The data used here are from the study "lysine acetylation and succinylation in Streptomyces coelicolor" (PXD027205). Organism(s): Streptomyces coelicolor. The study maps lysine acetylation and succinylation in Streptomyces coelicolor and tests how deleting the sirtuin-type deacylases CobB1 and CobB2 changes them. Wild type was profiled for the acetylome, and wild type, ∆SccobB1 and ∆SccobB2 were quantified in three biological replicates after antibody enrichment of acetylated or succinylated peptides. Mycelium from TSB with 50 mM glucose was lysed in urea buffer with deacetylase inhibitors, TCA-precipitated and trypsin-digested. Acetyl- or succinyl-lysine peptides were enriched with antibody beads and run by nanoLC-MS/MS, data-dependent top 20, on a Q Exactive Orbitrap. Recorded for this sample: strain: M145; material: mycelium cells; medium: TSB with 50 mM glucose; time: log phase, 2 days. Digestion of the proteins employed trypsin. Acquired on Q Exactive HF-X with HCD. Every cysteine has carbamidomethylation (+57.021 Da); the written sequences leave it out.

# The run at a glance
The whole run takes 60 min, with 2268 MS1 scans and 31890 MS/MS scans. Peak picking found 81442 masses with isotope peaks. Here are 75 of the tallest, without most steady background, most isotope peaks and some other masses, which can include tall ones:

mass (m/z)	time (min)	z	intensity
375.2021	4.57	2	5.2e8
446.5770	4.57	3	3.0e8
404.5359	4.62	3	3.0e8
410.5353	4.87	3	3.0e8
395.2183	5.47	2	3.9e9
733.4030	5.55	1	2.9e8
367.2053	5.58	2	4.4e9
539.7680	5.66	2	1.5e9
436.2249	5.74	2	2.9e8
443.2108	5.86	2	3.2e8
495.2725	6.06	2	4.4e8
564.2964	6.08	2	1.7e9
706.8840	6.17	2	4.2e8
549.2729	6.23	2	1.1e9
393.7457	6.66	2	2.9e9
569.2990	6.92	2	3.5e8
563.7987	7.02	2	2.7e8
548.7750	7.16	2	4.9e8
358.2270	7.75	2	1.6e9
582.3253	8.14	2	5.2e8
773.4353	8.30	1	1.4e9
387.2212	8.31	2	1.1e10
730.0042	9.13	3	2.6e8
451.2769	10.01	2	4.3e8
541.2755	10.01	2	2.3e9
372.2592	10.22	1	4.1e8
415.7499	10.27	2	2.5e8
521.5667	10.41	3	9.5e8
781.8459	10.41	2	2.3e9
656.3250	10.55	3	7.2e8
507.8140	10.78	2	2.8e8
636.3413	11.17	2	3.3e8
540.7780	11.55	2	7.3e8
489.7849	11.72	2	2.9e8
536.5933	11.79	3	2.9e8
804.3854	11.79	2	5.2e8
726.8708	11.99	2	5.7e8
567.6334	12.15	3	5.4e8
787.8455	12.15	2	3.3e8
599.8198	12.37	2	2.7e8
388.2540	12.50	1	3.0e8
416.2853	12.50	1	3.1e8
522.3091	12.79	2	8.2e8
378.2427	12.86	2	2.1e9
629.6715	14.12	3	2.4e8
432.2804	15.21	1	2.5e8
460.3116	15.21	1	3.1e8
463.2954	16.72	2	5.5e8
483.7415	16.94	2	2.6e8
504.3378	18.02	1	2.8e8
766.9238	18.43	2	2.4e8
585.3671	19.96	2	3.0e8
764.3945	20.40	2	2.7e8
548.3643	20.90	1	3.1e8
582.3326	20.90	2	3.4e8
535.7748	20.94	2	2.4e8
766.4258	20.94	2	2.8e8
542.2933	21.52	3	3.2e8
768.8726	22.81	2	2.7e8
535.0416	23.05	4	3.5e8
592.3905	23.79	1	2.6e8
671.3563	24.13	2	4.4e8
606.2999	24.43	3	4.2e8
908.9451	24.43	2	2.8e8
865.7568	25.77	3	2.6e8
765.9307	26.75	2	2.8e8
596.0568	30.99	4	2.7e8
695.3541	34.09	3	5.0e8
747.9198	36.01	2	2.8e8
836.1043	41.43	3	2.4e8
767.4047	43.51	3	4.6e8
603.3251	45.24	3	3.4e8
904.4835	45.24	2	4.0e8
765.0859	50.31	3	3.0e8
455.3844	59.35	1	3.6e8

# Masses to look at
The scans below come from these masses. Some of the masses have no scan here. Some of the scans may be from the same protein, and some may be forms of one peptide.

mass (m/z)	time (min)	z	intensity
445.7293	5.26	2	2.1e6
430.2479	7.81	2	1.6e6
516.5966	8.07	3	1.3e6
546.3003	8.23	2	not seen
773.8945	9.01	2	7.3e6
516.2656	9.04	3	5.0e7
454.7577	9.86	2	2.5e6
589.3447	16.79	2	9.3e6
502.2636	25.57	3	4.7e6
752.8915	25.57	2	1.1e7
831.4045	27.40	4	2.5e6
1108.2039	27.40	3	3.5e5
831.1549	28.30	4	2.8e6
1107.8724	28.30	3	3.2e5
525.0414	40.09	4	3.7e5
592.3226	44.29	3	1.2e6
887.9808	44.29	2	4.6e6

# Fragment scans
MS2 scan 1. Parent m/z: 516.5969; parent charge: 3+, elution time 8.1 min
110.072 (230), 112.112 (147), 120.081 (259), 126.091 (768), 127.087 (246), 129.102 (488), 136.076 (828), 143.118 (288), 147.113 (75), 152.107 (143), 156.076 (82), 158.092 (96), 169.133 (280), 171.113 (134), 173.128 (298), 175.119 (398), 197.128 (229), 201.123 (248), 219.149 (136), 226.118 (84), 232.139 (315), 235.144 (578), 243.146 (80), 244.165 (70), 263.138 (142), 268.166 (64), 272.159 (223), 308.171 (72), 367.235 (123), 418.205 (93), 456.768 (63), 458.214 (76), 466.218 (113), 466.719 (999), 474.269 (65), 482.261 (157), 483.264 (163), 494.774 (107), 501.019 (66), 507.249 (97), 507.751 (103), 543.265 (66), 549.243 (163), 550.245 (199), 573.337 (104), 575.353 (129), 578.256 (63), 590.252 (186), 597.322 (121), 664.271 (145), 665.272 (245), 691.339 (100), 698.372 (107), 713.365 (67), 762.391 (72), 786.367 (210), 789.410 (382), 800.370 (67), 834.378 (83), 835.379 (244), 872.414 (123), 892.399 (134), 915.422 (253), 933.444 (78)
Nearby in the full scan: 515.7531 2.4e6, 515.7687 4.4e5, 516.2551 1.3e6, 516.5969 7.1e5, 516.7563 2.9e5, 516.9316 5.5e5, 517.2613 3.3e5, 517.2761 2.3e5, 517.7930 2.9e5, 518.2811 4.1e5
Fragment assignments: 175.119 is y1; 597.322 is y5; 698.372 is y6; 915.422 is y8; 458.214 is y8(2+); 507.751 is y9(2+); 543.265 is y10(2+); 263.138 is b2; 158.092 is y1-NH3; 933.444 is b9-H2O; 235.144 is a2; 272.159 is internal TVA; 110.072 is H immonium; 136.076 is Y immonium
Peptide call: YVTVAVGCTGGK[Carbamyl]HR
Probability: 70%

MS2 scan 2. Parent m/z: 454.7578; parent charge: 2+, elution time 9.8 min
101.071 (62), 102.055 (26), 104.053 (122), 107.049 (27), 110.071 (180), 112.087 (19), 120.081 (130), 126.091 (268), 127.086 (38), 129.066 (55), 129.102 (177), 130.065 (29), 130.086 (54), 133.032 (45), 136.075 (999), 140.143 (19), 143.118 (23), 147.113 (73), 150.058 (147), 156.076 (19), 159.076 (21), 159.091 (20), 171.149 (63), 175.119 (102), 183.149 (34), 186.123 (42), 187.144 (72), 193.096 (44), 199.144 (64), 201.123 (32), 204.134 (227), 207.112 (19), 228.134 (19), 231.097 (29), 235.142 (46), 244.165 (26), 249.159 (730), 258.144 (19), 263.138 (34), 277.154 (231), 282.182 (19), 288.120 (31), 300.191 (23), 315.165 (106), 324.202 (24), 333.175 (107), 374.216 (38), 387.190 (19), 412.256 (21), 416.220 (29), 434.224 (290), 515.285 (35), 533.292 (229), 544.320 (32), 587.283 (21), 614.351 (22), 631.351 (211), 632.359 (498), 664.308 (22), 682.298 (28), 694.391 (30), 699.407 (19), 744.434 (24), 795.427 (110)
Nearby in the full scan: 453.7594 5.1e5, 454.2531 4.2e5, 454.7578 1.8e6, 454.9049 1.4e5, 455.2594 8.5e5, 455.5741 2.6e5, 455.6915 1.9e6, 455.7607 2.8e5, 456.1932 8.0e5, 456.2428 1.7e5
Fragment assignments: 147.113 is y1; 204.134 is y2; 333.175 is y3; 434.224 is y4; 533.292 is y5; 632.359 is y6; 795.427 is y7; 277.154 is b2; 129.102 is y1-H2O; 130.086 is y1-NH3; 186.123 is y2-H2O; 315.165 is y3-H2O; 515.285 is y5-H2O; 258.144 is y5-H2O(2+); 614.351 is y6-H2O; 249.159 is a2; 171.149 is internal VV-CO; 199.144 is internal VV; 201.123 is internal VT; 231.097 is internal TE; 235.142 is internal YV-CO; 263.138 is internal YV; 282.182 is internal VVT-H2O; 288.120 is internal TEG; 300.191 is internal VVT; 387.190 is internal VTEG; 102.055 is E immonium; 136.075 is Y immonium
Peptide call: LYVVTEGK
Probability: 99%

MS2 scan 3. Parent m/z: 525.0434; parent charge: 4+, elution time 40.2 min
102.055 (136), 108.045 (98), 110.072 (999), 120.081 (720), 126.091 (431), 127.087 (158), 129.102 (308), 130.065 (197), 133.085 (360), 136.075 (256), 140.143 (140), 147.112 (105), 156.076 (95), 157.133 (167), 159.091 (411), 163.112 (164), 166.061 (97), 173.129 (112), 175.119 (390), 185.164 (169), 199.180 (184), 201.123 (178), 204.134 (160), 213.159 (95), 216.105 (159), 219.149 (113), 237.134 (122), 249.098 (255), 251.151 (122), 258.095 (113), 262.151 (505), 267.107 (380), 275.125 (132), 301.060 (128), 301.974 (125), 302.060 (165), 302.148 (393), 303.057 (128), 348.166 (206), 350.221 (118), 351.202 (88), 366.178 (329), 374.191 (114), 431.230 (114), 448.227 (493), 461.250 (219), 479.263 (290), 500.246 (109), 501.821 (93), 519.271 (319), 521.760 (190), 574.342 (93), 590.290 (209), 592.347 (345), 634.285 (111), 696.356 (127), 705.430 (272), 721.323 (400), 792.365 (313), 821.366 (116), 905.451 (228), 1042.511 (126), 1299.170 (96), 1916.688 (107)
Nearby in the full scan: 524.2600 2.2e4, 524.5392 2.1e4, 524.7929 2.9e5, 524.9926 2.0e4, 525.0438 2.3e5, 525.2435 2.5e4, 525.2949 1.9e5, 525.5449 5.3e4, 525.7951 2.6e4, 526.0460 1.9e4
Fragment assignments: 175.119 is y1; 262.151 is y2; 448.227 is y3; 519.271 is y4; 634.285 is y5; 721.323 is y6; 792.365 is y7; 905.451 is y8; 1042.511 is y9; 521.760 is y9(2+); 590.290 is y10(2+); 696.356 is y12(2+); 267.107 is b2; 366.178 is b3; 479.263 is b4; 592.347 is b5; 705.430 is b6; 216.105 is y3-NH3(2+); 249.098 is b2-H2O; 348.166 is b3-H2O; 461.250 is b4-H2O; 574.342 is b5-H2O; 102.055 is a1; 185.164 is internal VL-CO; 213.159 is internal VL; 237.134 is internal HV; 251.151 is internal HI; 275.125 is internal HH; 350.221 is internal HVL; 374.191 is internal VHH; 110.072 is H immonium; 159.091 is W immonium
Peptide call: EHVLLLLVHHIASDAWSR with an M+1 precursor
Probability: 99%

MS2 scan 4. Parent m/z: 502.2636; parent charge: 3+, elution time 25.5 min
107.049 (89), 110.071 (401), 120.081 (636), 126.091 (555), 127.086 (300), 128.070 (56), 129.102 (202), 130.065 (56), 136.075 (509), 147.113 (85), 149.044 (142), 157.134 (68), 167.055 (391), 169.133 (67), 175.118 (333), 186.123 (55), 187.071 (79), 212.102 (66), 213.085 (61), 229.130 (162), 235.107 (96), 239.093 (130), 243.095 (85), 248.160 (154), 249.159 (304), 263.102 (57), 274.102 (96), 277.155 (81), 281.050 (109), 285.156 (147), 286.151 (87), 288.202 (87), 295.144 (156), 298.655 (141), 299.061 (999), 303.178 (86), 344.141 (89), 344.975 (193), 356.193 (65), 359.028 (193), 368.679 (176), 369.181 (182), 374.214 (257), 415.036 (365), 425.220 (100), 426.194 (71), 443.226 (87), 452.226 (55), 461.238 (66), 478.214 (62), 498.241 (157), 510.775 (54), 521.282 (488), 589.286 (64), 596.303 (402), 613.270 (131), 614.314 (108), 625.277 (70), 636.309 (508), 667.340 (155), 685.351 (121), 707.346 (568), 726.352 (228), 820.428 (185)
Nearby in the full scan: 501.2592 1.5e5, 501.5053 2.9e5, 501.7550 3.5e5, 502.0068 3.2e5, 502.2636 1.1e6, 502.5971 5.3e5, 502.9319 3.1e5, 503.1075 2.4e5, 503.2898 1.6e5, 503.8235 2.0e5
Fragment assignments: 175.118 is y1; 303.178 is y2; 374.214 is y3; 521.282 is y4; 636.309 is y5; 707.346 is y6; 820.428 is y7; 614.314 is b5; 685.351 is b6; 286.151 is y2-NH3; 213.085 is b2-H2O; 426.194 is b4-H2O; 596.303 is b5-H2O; 298.655 is b5-H2O(2+); 667.340 is b6-H2O; 356.193 is internal NK[Acetyl]A; 120.081 is F immonium; 126.091 is K(ac)-NH3 immonium
Peptide call: ETVNK[Acetyl]ALADFAQR
Probability: 99%

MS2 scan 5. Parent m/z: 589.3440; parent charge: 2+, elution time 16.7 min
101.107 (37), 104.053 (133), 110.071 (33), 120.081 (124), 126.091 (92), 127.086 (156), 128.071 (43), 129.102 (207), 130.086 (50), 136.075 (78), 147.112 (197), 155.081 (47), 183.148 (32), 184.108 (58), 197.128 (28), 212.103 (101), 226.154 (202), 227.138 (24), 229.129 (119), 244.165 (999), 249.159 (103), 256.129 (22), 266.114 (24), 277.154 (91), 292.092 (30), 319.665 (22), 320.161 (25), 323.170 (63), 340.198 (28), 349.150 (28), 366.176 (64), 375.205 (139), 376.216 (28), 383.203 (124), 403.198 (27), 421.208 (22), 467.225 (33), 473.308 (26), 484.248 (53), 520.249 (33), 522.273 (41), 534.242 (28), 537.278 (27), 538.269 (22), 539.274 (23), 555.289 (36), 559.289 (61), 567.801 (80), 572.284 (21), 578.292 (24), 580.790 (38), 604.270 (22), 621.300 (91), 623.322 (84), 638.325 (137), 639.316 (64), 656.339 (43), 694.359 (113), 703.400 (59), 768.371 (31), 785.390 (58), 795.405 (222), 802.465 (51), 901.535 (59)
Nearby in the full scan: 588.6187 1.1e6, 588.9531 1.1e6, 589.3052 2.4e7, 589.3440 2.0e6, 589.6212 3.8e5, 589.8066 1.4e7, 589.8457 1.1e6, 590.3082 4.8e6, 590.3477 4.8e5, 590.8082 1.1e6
Against scan 2, the neutral mass is about 269.17 Da heavier. Shared peaks include that scan's b2 and y1. Moved by the same mass: scan 2's y2 to 473.308 (y4 here), y4 to 703.400 (y6 here), y5 to 802.465 (y7 here), y6 to 901.535 (y8 here).
Fragment assignments: 147.112 is y1; 473.308 is y4; 703.400 is y6; 802.465 is y7; 901.535 is y8; 277.154 is b2; 129.102 is y1-H2O; 130.086 is y1-NH3; 249.159 is a2; 101.107 is K immonium; 126.091 is K(ac)-NH3 immonium; 136.075 is Y immonium
Peptide call: LYVVTEGK[Acetyl]VK
Probability: 80%

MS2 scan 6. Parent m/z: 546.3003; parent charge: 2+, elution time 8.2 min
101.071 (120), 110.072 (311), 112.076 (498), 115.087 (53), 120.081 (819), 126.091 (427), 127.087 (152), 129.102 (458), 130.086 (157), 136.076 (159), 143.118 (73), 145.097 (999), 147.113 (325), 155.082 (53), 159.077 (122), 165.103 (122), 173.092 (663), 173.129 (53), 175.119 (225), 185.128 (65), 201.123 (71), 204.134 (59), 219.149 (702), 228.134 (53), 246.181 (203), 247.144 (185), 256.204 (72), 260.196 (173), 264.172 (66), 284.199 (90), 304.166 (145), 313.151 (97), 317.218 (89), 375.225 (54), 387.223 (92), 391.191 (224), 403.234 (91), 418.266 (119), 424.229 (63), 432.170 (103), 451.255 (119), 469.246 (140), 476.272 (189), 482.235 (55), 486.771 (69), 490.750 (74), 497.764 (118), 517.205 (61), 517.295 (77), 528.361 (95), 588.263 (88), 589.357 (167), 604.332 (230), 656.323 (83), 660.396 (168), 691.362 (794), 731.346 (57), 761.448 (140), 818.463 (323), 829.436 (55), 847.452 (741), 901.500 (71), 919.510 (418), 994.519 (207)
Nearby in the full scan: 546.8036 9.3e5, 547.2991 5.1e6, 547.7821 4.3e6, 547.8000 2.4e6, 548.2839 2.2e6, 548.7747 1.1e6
Fragment assignments: 147.113 is y1; 246.181 is y2; 375.225 is y3; 476.272 is y4; 589.357 is y5; 660.396 is y6; 761.448 is y7; 818.463 is y8; 919.510 is y9; 173.092 is b2; 129.102 is y1-H2O; 130.086 is y1-NH3; 901.500 is y9-H2O; 451.255 is y9-H2O(2+); 486.771 is y10-H2O(2+); 155.082 is b2-H2O; 313.151 is b4-H2O; 145.097 is a2; 387.223 is internal TALT
Peptide call: TATGTALTEVK
Probability: 99%

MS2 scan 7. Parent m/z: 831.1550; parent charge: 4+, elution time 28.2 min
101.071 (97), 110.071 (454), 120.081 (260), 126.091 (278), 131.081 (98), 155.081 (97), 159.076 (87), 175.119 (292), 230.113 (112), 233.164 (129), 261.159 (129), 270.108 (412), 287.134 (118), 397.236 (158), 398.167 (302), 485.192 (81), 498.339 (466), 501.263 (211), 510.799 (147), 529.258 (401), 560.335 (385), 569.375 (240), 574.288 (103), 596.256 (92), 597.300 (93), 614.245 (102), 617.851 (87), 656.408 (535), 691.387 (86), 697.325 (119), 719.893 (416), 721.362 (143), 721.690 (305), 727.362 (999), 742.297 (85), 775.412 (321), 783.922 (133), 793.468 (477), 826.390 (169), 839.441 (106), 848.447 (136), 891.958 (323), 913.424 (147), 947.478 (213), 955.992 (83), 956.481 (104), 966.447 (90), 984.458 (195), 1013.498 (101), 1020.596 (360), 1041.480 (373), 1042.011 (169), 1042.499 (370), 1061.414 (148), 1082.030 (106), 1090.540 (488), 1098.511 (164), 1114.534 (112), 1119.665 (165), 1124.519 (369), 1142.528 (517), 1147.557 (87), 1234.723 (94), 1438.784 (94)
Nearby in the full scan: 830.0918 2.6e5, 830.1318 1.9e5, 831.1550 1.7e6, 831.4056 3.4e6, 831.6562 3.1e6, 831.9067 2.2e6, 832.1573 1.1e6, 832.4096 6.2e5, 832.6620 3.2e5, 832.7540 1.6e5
Fragment assignments: 175.119 is y1; 498.339 is y4; 569.375 is y5; 656.408 is y6; 793.468 is y7; 397.236 is y7(2+); 1020.596 is y9; 510.799 is y9(2+); 1119.665 is y10; 560.335 is y10(2+); 617.851 is y11(2+); 691.387 is y12(2+); 1438.784 is y13; 719.893 is y13(2+); 783.922 is y14(2+); 848.447 is y15(2+); 891.958 is y16(2+); 955.992 is y17(2+); 1013.498 is y18(2+); 1042.011 is y19(2+); 1090.540 is y20(2+); 727.362 is y20(3+); 261.159 is b2; 529.258 is b4; 826.390 is b7; 913.424 is b8; 984.458 is b9; 1041.480 is b10; 1142.528 is b11; 775.412 is y14-NH3(2+); 839.441 is y15-H2O(2+); 947.478 is y17-NH3(2+); 1082.030 is y20-NH3(2+); 966.447 is b9-H2O; 1124.519 is b11-H2O; 233.164 is a2; 501.263 is a4; 1114.534 is a11; 131.081 is internal SA-CO; 155.081 is internal PG; 159.076 is internal SA; 230.113 is internal AGT; 270.108 is internal PGD; 398.167 is internal PGDQ; 614.245 is internal PGDQSE; 101.071 is Q immonium; 110.071 is H immonium; 120.081 is F immonium; 126.091 is K(ac)-NH3 immonium
Peptide call: FLMHPAESAGTPGDQSEQGFDVGK[Acetyl]HSAPLLR
Probability: 99%

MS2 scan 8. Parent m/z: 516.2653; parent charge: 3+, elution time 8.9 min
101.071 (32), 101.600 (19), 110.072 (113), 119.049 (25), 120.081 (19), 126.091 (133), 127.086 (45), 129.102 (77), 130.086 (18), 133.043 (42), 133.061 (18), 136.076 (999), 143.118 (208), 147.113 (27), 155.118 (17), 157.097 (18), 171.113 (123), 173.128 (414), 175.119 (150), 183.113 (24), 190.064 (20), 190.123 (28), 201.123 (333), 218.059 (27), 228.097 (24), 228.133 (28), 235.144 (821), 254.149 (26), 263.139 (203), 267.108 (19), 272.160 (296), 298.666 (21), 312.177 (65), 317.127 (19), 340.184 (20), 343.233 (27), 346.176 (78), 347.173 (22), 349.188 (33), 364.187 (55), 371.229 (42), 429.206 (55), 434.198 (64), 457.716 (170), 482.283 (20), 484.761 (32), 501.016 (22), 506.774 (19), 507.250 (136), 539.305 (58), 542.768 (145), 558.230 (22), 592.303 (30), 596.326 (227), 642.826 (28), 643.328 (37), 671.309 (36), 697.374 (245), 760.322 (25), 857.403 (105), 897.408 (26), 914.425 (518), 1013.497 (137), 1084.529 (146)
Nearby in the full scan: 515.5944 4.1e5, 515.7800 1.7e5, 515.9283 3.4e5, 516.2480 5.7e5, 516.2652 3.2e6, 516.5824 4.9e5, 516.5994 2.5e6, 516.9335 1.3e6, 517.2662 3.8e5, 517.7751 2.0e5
Fragment assignments: 175.119 is y1; 312.177 is y2; 482.283 is y3; 539.305 is y4; 596.326 is y5; 298.666 is y5(2+); 697.374 is y6; 349.188 is y6(2+); 857.403 is y7; 429.206 is y7(2+); 914.425 is y8; 457.716 is y8(2+); 1013.497 is y9; 507.250 is y9(2+); 1084.529 is y10; 542.768 is y10(2+); 592.303 is y11(2+); 642.826 is y12(2+); 263.139 is b2; 364.187 is b3; 340.184 is y6-H2O(2+); 346.176 is b3-H2O; 235.144 is a2; 129.102 is internal VG-CO; 157.097 is internal VG; 171.113 is internal VA; 173.128 is internal VT-CO; 183.113 is internal VT-H2O; 190.064 is internal GC-CO; 201.123 is internal VT; 218.059 is internal GC; 228.133 is internal GK[Acetyl]; 254.149 is internal TVA-H2O; 272.160 is internal TVA; 317.127 is internal VGC; 371.229 is internal VTVA; 110.072 is H immonium; 126.091 is K(ac)-NH3 immonium; 133.043 is C(cam) immonium; 136.076 is Y immonium; 143.118 is K(ac) immonium; 643.328 is y12(2+) 13C
Peptide call: YVTVAVGCTGGK[Acetyl]HR
Probability: 99%

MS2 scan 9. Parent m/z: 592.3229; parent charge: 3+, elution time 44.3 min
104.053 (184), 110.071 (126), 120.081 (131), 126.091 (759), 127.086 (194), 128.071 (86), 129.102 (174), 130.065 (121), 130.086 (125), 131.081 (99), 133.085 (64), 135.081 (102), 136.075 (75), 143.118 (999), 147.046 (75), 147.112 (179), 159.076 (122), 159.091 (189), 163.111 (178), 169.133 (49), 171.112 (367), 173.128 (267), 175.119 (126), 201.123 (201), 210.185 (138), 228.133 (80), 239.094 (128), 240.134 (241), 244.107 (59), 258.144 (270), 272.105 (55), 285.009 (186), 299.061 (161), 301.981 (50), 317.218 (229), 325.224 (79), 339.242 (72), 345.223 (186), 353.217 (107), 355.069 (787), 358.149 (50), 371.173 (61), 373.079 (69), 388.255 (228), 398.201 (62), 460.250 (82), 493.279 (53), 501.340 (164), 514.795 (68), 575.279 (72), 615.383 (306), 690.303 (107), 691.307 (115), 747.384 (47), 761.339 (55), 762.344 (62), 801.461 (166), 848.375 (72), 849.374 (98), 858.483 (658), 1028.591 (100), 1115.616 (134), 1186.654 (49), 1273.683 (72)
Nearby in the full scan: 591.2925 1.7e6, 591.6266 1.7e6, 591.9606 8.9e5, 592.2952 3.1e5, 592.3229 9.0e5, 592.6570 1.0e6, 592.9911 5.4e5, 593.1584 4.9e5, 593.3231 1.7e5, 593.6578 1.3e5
Fragment assignments: 147.112 is y1; 317.218 is y3; 388.255 is y4; 501.340 is y5; 615.383 is y6; 801.461 is y7; 858.483 is y8; 1028.591 is y9; 514.795 is y9(2+); 1115.616 is y10; 1186.654 is y11; 1273.683 is y12; 171.112 is b2; 258.144 is b3; 129.102 is y1-H2O; 130.086 is y1-NH3; 240.134 is b3-H2O; 353.217 is b4-H2O; 143.118 is a2; 131.081 is internal SA-CO; 159.076 is internal SA; 173.128 is internal LS-CO; 201.123 is internal LS; 228.133 is internal K[Acetyl]G; 244.107 is internal GW; 358.149 is internal GWN; 104.053 is M immonium; 126.091 is K(ac)-NH3 immonium; 159.091 is W immonium
Peptide call: GLSLMSASK[Acetyl]GWNLAGLK
Probability: 99%

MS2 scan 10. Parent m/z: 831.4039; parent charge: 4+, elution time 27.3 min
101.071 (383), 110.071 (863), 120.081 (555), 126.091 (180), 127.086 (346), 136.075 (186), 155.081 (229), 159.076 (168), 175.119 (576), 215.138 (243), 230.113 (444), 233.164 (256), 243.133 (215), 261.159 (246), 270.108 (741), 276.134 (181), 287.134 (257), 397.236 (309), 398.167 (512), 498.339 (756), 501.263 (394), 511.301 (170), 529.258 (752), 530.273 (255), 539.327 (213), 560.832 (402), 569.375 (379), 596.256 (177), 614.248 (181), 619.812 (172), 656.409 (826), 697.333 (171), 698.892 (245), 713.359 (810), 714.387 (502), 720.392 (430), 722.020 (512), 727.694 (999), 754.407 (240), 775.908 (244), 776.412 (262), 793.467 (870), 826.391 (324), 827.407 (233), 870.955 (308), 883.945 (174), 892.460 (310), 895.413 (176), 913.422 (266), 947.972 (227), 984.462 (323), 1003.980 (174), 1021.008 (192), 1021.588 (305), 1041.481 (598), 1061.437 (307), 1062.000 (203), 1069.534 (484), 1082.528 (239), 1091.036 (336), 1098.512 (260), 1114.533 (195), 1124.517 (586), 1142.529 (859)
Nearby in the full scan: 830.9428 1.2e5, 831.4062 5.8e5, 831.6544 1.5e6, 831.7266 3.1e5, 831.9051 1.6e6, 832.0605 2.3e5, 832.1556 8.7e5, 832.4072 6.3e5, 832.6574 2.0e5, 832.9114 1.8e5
Compared with scan 7, this peptide measures about 1.00 Da heavier. The peaks in common include that scan's b10, b11, y1, y4, y5, y6, y7 and y7(2+). Moved by the same mass, divided by the ion's charge: that scan's y9 to 1021.588, y9(2+) to 511.301, y10(2+) to 560.832, y13(2+) to 720.392, y16(2+) to 892.460.
Fragment assignments: 175.119 is y1; 498.339 is y4; 569.375 is y5; 656.409 is y6; 793.467 is y7; 397.236 is y7(2+); 1021.588 is y9; 511.301 is y9(2+); 560.832 is y10(2+); 720.392 is y13(2+); 892.460 is y16(2+); 1091.036 is y20(2+); 727.694 is y20(3+); 261.159 is b2; 529.258 is b4; 826.391 is b7; 913.422 is b8; 984.462 is b9; 1041.481 is b10; 1142.529 is b11; 775.908 is y14-NH3(2+); 883.945 is y16-NH3(2+); 947.972 is y17-NH3(2+); 1082.528 is y20-NH3(2+); 895.413 is b8-H2O; 1124.517 is b11-H2O; 233.164 is a2; 501.263 is a4; 1114.533 is a11; 127.086 is internal PG-CO; 155.081 is internal PG; 159.076 is internal SA; 230.113 is internal AGT; 270.108 is internal PGD; 398.167 is internal PGDQ; 101.071 is Q immonium; 110.071 is H immonium; 120.081 is F immonium; 776.412 is y14-NH3(2+) 13C
Peptide call: FLMHPAESAGTPGDQSEQGFDVGK[Carbamyl]HSAPLLR
Probability: 90%

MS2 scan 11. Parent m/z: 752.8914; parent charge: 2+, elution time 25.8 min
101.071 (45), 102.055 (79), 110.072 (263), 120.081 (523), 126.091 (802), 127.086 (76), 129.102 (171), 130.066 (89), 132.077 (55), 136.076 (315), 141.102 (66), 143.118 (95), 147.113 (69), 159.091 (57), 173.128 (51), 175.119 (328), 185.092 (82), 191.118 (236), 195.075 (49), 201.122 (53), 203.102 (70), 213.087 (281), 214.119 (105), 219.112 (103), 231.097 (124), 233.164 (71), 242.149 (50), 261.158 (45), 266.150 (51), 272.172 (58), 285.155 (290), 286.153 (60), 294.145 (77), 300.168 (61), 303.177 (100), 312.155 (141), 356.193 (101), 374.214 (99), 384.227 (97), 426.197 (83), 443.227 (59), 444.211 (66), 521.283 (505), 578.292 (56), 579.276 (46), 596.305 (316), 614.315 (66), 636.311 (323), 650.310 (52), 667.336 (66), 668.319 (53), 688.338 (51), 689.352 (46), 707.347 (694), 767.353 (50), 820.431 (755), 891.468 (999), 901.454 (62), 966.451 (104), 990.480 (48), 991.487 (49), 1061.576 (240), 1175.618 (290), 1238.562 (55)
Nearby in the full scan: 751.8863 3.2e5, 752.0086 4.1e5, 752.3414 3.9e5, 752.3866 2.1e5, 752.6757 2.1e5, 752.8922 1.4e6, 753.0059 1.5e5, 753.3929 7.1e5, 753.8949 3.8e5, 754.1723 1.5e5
The same neutral mass as scan 4, at another charge and at about the same time. Shared peaks include scan 4's b5, y1, y2, y3, y4, y5, y6 and y7.
Fragment assignments: 175.119 is y1; 303.177 is y2; 374.214 is y3; 521.283 is y4; 636.311 is y5; 707.347 is y6; 820.431 is y7; 891.468 is y8; 1061.576 is y9; 1175.618 is y10; 231.097 is b2; 444.211 is b4; 614.315 is b5; 286.153 is y2-NH3; 213.087 is b2-H2O; 312.155 is b3-H2O; 426.197 is b4-H2O; 596.305 is b5-H2O; 667.336 is b6-H2O; 668.319 is b6-NH3; 102.055 is a1; 203.102 is a2; 173.128 is internal TV-CO; 191.118 is internal FA-CO; 201.122 is internal TV; 214.119 is internal VN; 219.112 is internal FA; 242.149 is internal K[Acetyl]A; 285.155 is internal NK[Acetyl]; 356.193 is internal NK[Acetyl]A; 384.227 is internal VNK[Acetyl]; 101.071 is Q immonium; 120.081 is F immonium; 126.091 is K(ac)-NH3 immonium; 143.118 is K(ac) immonium
Peptide call: ETVNK[Acetyl]ALADFAQR
Probability: 99%

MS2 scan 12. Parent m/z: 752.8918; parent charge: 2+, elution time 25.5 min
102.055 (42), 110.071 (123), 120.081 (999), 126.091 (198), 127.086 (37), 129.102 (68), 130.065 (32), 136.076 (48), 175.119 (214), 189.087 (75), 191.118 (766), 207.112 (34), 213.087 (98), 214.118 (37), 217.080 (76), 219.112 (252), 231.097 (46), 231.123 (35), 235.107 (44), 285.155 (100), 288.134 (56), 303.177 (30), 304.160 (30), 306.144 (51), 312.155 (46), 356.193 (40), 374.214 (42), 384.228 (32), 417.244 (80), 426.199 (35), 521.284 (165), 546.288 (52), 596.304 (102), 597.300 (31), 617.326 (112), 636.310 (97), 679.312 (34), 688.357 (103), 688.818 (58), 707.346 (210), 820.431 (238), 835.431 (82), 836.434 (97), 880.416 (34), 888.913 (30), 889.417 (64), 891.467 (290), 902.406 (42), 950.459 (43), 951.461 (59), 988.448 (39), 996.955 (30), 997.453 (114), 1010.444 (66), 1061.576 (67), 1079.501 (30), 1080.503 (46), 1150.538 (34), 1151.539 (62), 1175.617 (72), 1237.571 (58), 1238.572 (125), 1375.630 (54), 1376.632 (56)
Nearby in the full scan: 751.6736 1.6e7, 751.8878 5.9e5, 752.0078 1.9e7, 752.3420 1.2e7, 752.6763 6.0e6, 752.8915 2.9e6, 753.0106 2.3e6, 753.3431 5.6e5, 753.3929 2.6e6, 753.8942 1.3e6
The same neutral mass as scan 4, at another charge and at about the same time. Recurring here: scan 4's y1, y2, y3, y4, y5, y6 and y7.
Fragment assignments: 175.119 is y1; 303.177 is y2; 374.214 is y3; 521.284 is y4; 636.310 is y5; 707.346 is y6; 820.431 is y7; 891.467 is y8; 1061.576 is y9; 1175.617 is y10; 231.097 is b2; 213.087 is b2-H2O; 312.155 is b3-H2O; 426.199 is b4-H2O; 596.304 is b5-H2O; 102.055 is a1; 191.118 is internal FA-CO; 214.118 is internal VN; 219.112 is internal FA; 285.155 is internal NK[Acetyl]; 356.193 is internal NK[Acetyl]A; 120.081 is F immonium; 126.091 is K(ac)-NH3 immonium
Peptide call: ETVNK[Acetyl]ALADFAQR
Probability: 99%

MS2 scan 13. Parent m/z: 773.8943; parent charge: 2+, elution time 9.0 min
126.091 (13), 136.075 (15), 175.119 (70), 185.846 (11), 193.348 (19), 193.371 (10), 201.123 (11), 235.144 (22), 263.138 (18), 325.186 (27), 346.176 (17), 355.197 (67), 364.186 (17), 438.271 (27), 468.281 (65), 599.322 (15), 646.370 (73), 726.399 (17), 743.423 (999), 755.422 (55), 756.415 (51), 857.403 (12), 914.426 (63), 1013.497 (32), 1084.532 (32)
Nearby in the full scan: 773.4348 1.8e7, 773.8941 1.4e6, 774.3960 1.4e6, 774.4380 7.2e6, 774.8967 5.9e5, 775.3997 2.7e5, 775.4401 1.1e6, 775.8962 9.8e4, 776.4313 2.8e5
Same neutral mass as scan 8, at another charge and at about the same time. Recurring here: that scan's b2, b3, y1, y7, y8, y9 and y10.
Fragment assignments: 175.119 is y1; 857.403 is y7; 914.426 is y8; 1013.497 is y9; 1084.532 is y10; 263.138 is b2; 364.186 is b3; 346.176 is b3-H2O; 235.144 is a2; 126.091 is K(ac)-NH3 immonium; 136.075 is Y immonium
Peptide call: YVTVAVGCTGGK[Acetyl]HR
Probability: 99%

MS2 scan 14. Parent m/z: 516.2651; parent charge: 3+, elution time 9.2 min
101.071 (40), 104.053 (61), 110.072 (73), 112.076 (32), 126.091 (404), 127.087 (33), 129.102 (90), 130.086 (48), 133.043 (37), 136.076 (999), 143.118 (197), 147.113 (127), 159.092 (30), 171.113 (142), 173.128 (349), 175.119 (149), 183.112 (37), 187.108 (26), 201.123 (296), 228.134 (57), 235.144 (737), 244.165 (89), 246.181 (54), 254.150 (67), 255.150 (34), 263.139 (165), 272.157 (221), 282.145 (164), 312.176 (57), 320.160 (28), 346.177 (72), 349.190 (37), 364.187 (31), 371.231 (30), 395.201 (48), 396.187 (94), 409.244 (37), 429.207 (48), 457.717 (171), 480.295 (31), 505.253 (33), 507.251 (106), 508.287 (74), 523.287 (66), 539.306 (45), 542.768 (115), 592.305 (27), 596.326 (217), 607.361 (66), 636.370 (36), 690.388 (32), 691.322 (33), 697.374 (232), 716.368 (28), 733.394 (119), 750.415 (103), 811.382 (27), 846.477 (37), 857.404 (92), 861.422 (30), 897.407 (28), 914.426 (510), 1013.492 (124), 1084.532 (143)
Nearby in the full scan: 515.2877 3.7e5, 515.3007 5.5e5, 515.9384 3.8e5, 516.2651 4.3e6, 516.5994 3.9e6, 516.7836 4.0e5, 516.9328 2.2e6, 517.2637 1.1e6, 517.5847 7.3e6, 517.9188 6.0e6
Same neutral mass as scan 13, at another charge and at about the same time. Shared peaks include that scan's b2, b3, y1, y7, y8, y9 and y10.
Fragment assignments: 175.119 is y1; 312.176 is y2; 539.306 is y4; 596.326 is y5; 697.374 is y6; 349.190 is y6(2+); 857.404 is y7; 429.207 is y7(2+); 914.426 is y8; 457.717 is y8(2+); 1013.492 is y9; 507.251 is y9(2+); 1084.532 is y10; 542.768 is y10(2+); 592.305 is y11(2+); 263.139 is b2; 364.187 is b3; 690.388 is b7; 897.407 is y8-NH3; 346.177 is b3-H2O; 235.144 is a2; 171.113 is internal VA; 173.128 is internal VT-CO; 183.112 is internal VT-H2O; 201.123 is internal VT; 228.134 is internal GK[Acetyl]; 371.231 is internal VTVA; 110.072 is H immonium; 126.091 is K(ac)-NH3 immonium; 133.043 is C(cam) immonium; 136.076 is Y immonium; 143.118 is K(ac) immonium
Peptide call: YVTVAVGCTGGK[Acetyl]HR
Probability: 99%

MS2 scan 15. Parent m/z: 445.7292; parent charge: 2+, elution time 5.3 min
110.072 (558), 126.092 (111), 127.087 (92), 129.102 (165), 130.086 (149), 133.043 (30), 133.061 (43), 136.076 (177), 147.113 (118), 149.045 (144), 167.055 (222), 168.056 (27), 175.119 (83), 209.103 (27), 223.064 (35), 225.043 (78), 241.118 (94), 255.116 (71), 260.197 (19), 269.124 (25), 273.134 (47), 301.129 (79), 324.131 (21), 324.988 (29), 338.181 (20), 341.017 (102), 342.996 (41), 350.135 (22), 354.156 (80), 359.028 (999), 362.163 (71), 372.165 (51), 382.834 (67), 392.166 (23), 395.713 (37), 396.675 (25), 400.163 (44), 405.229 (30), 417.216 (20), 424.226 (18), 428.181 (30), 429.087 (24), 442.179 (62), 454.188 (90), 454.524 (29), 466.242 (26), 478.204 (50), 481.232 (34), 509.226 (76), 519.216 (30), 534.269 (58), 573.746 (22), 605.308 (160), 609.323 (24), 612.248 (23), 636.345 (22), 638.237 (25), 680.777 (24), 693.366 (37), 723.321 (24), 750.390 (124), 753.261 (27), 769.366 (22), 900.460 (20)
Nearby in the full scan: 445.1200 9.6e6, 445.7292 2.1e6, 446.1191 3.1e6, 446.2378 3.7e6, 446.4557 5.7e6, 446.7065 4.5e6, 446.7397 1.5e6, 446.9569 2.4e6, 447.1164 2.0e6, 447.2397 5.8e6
Fragment assignments: none made
Peptide call: not identified

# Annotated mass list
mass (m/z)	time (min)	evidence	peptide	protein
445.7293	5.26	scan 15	no label	-
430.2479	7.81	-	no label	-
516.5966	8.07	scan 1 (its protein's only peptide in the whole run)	YVTVAVGCTGGK[Carbamyl]HR (uncertain)	SCO1952, if the peptide is right (rests on one peptide)
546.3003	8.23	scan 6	TATGTALTEVK	CRP-like cAMP-activated global transcriptional regulator (Q9XA42)
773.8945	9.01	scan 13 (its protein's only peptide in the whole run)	YVTVAVGCTGGK[Acetyl]HR	SCO1952 (rests on one peptide)
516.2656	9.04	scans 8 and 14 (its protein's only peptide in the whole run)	YVTVAVGCTGGK[Acetyl]HR	SCO1952 (rests on one peptide)
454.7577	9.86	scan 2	LYVVTEGK	CRP-like cAMP-activated global transcriptional regulator (Q9XA42)
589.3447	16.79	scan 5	LYVVTEGK[Acetyl]VK (uncertain)	CRP-like cAMP-activated global transcriptional regulator (Q9XA42), if the peptide is right
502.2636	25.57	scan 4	ETVNK[Acetyl]ALADFAQR	CRP-like cAMP-activated global transcriptional regulator (Q9XA42)
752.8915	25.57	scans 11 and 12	ETVNK[Acetyl]ALADFAQR	CRP-like cAMP-activated global transcriptional regulator (Q9XA42)
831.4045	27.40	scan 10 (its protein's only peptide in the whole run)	FLMHPAESAGTPGDQSEQGFDVGK[Carbamyl]HSAPLLR	Transcriptional regulatory protein (Q9FCA3) (rests on one peptide)
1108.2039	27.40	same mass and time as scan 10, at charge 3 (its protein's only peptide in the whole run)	FLMHPAESAGTPGDQSEQGFDVGK[Carbamyl]HSAPLLR	Transcriptional regulatory protein (Q9FCA3) (rests on one peptide)
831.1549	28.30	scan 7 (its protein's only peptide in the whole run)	FLMHPAESAGTPGDQSEQGFDVGK[Acetyl]HSAPLLR	Transcriptional regulatory protein (Q9FCA3) (rests on one peptide)
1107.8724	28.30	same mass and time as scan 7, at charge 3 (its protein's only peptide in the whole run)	FLMHPAESAGTPGDQSEQGFDVGK[Acetyl]HSAPLLR	Transcriptional regulatory protein (Q9FCA3) (rests on one peptide)
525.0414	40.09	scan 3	EHVLLLLVHHIASDAWSR with an M+1 precursor	a variant or close relative of cdaPSI
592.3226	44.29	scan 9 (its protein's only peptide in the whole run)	GLSLMSASK[Acetyl]GWNLAGLK	cysteine-S-conjugate beta-lyase (Q9EWU0) (rests on one peptide)
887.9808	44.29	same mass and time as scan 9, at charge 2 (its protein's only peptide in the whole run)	GLSLMSASK[Acetyl]GWNLAGLK	cysteine-S-conjugate beta-lyase (Q9EWU0) (rests on one peptide)

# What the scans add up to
- Scans 2, 4, 6, 11 and 12: 3 peptides of CRP-like cAMP-activated global transcriptional regulator (SCO3571, Q9XA42). These scans cover residues 47-54, 90-100 and 189-201 of its 224 residues. Scan 5 may belong here too.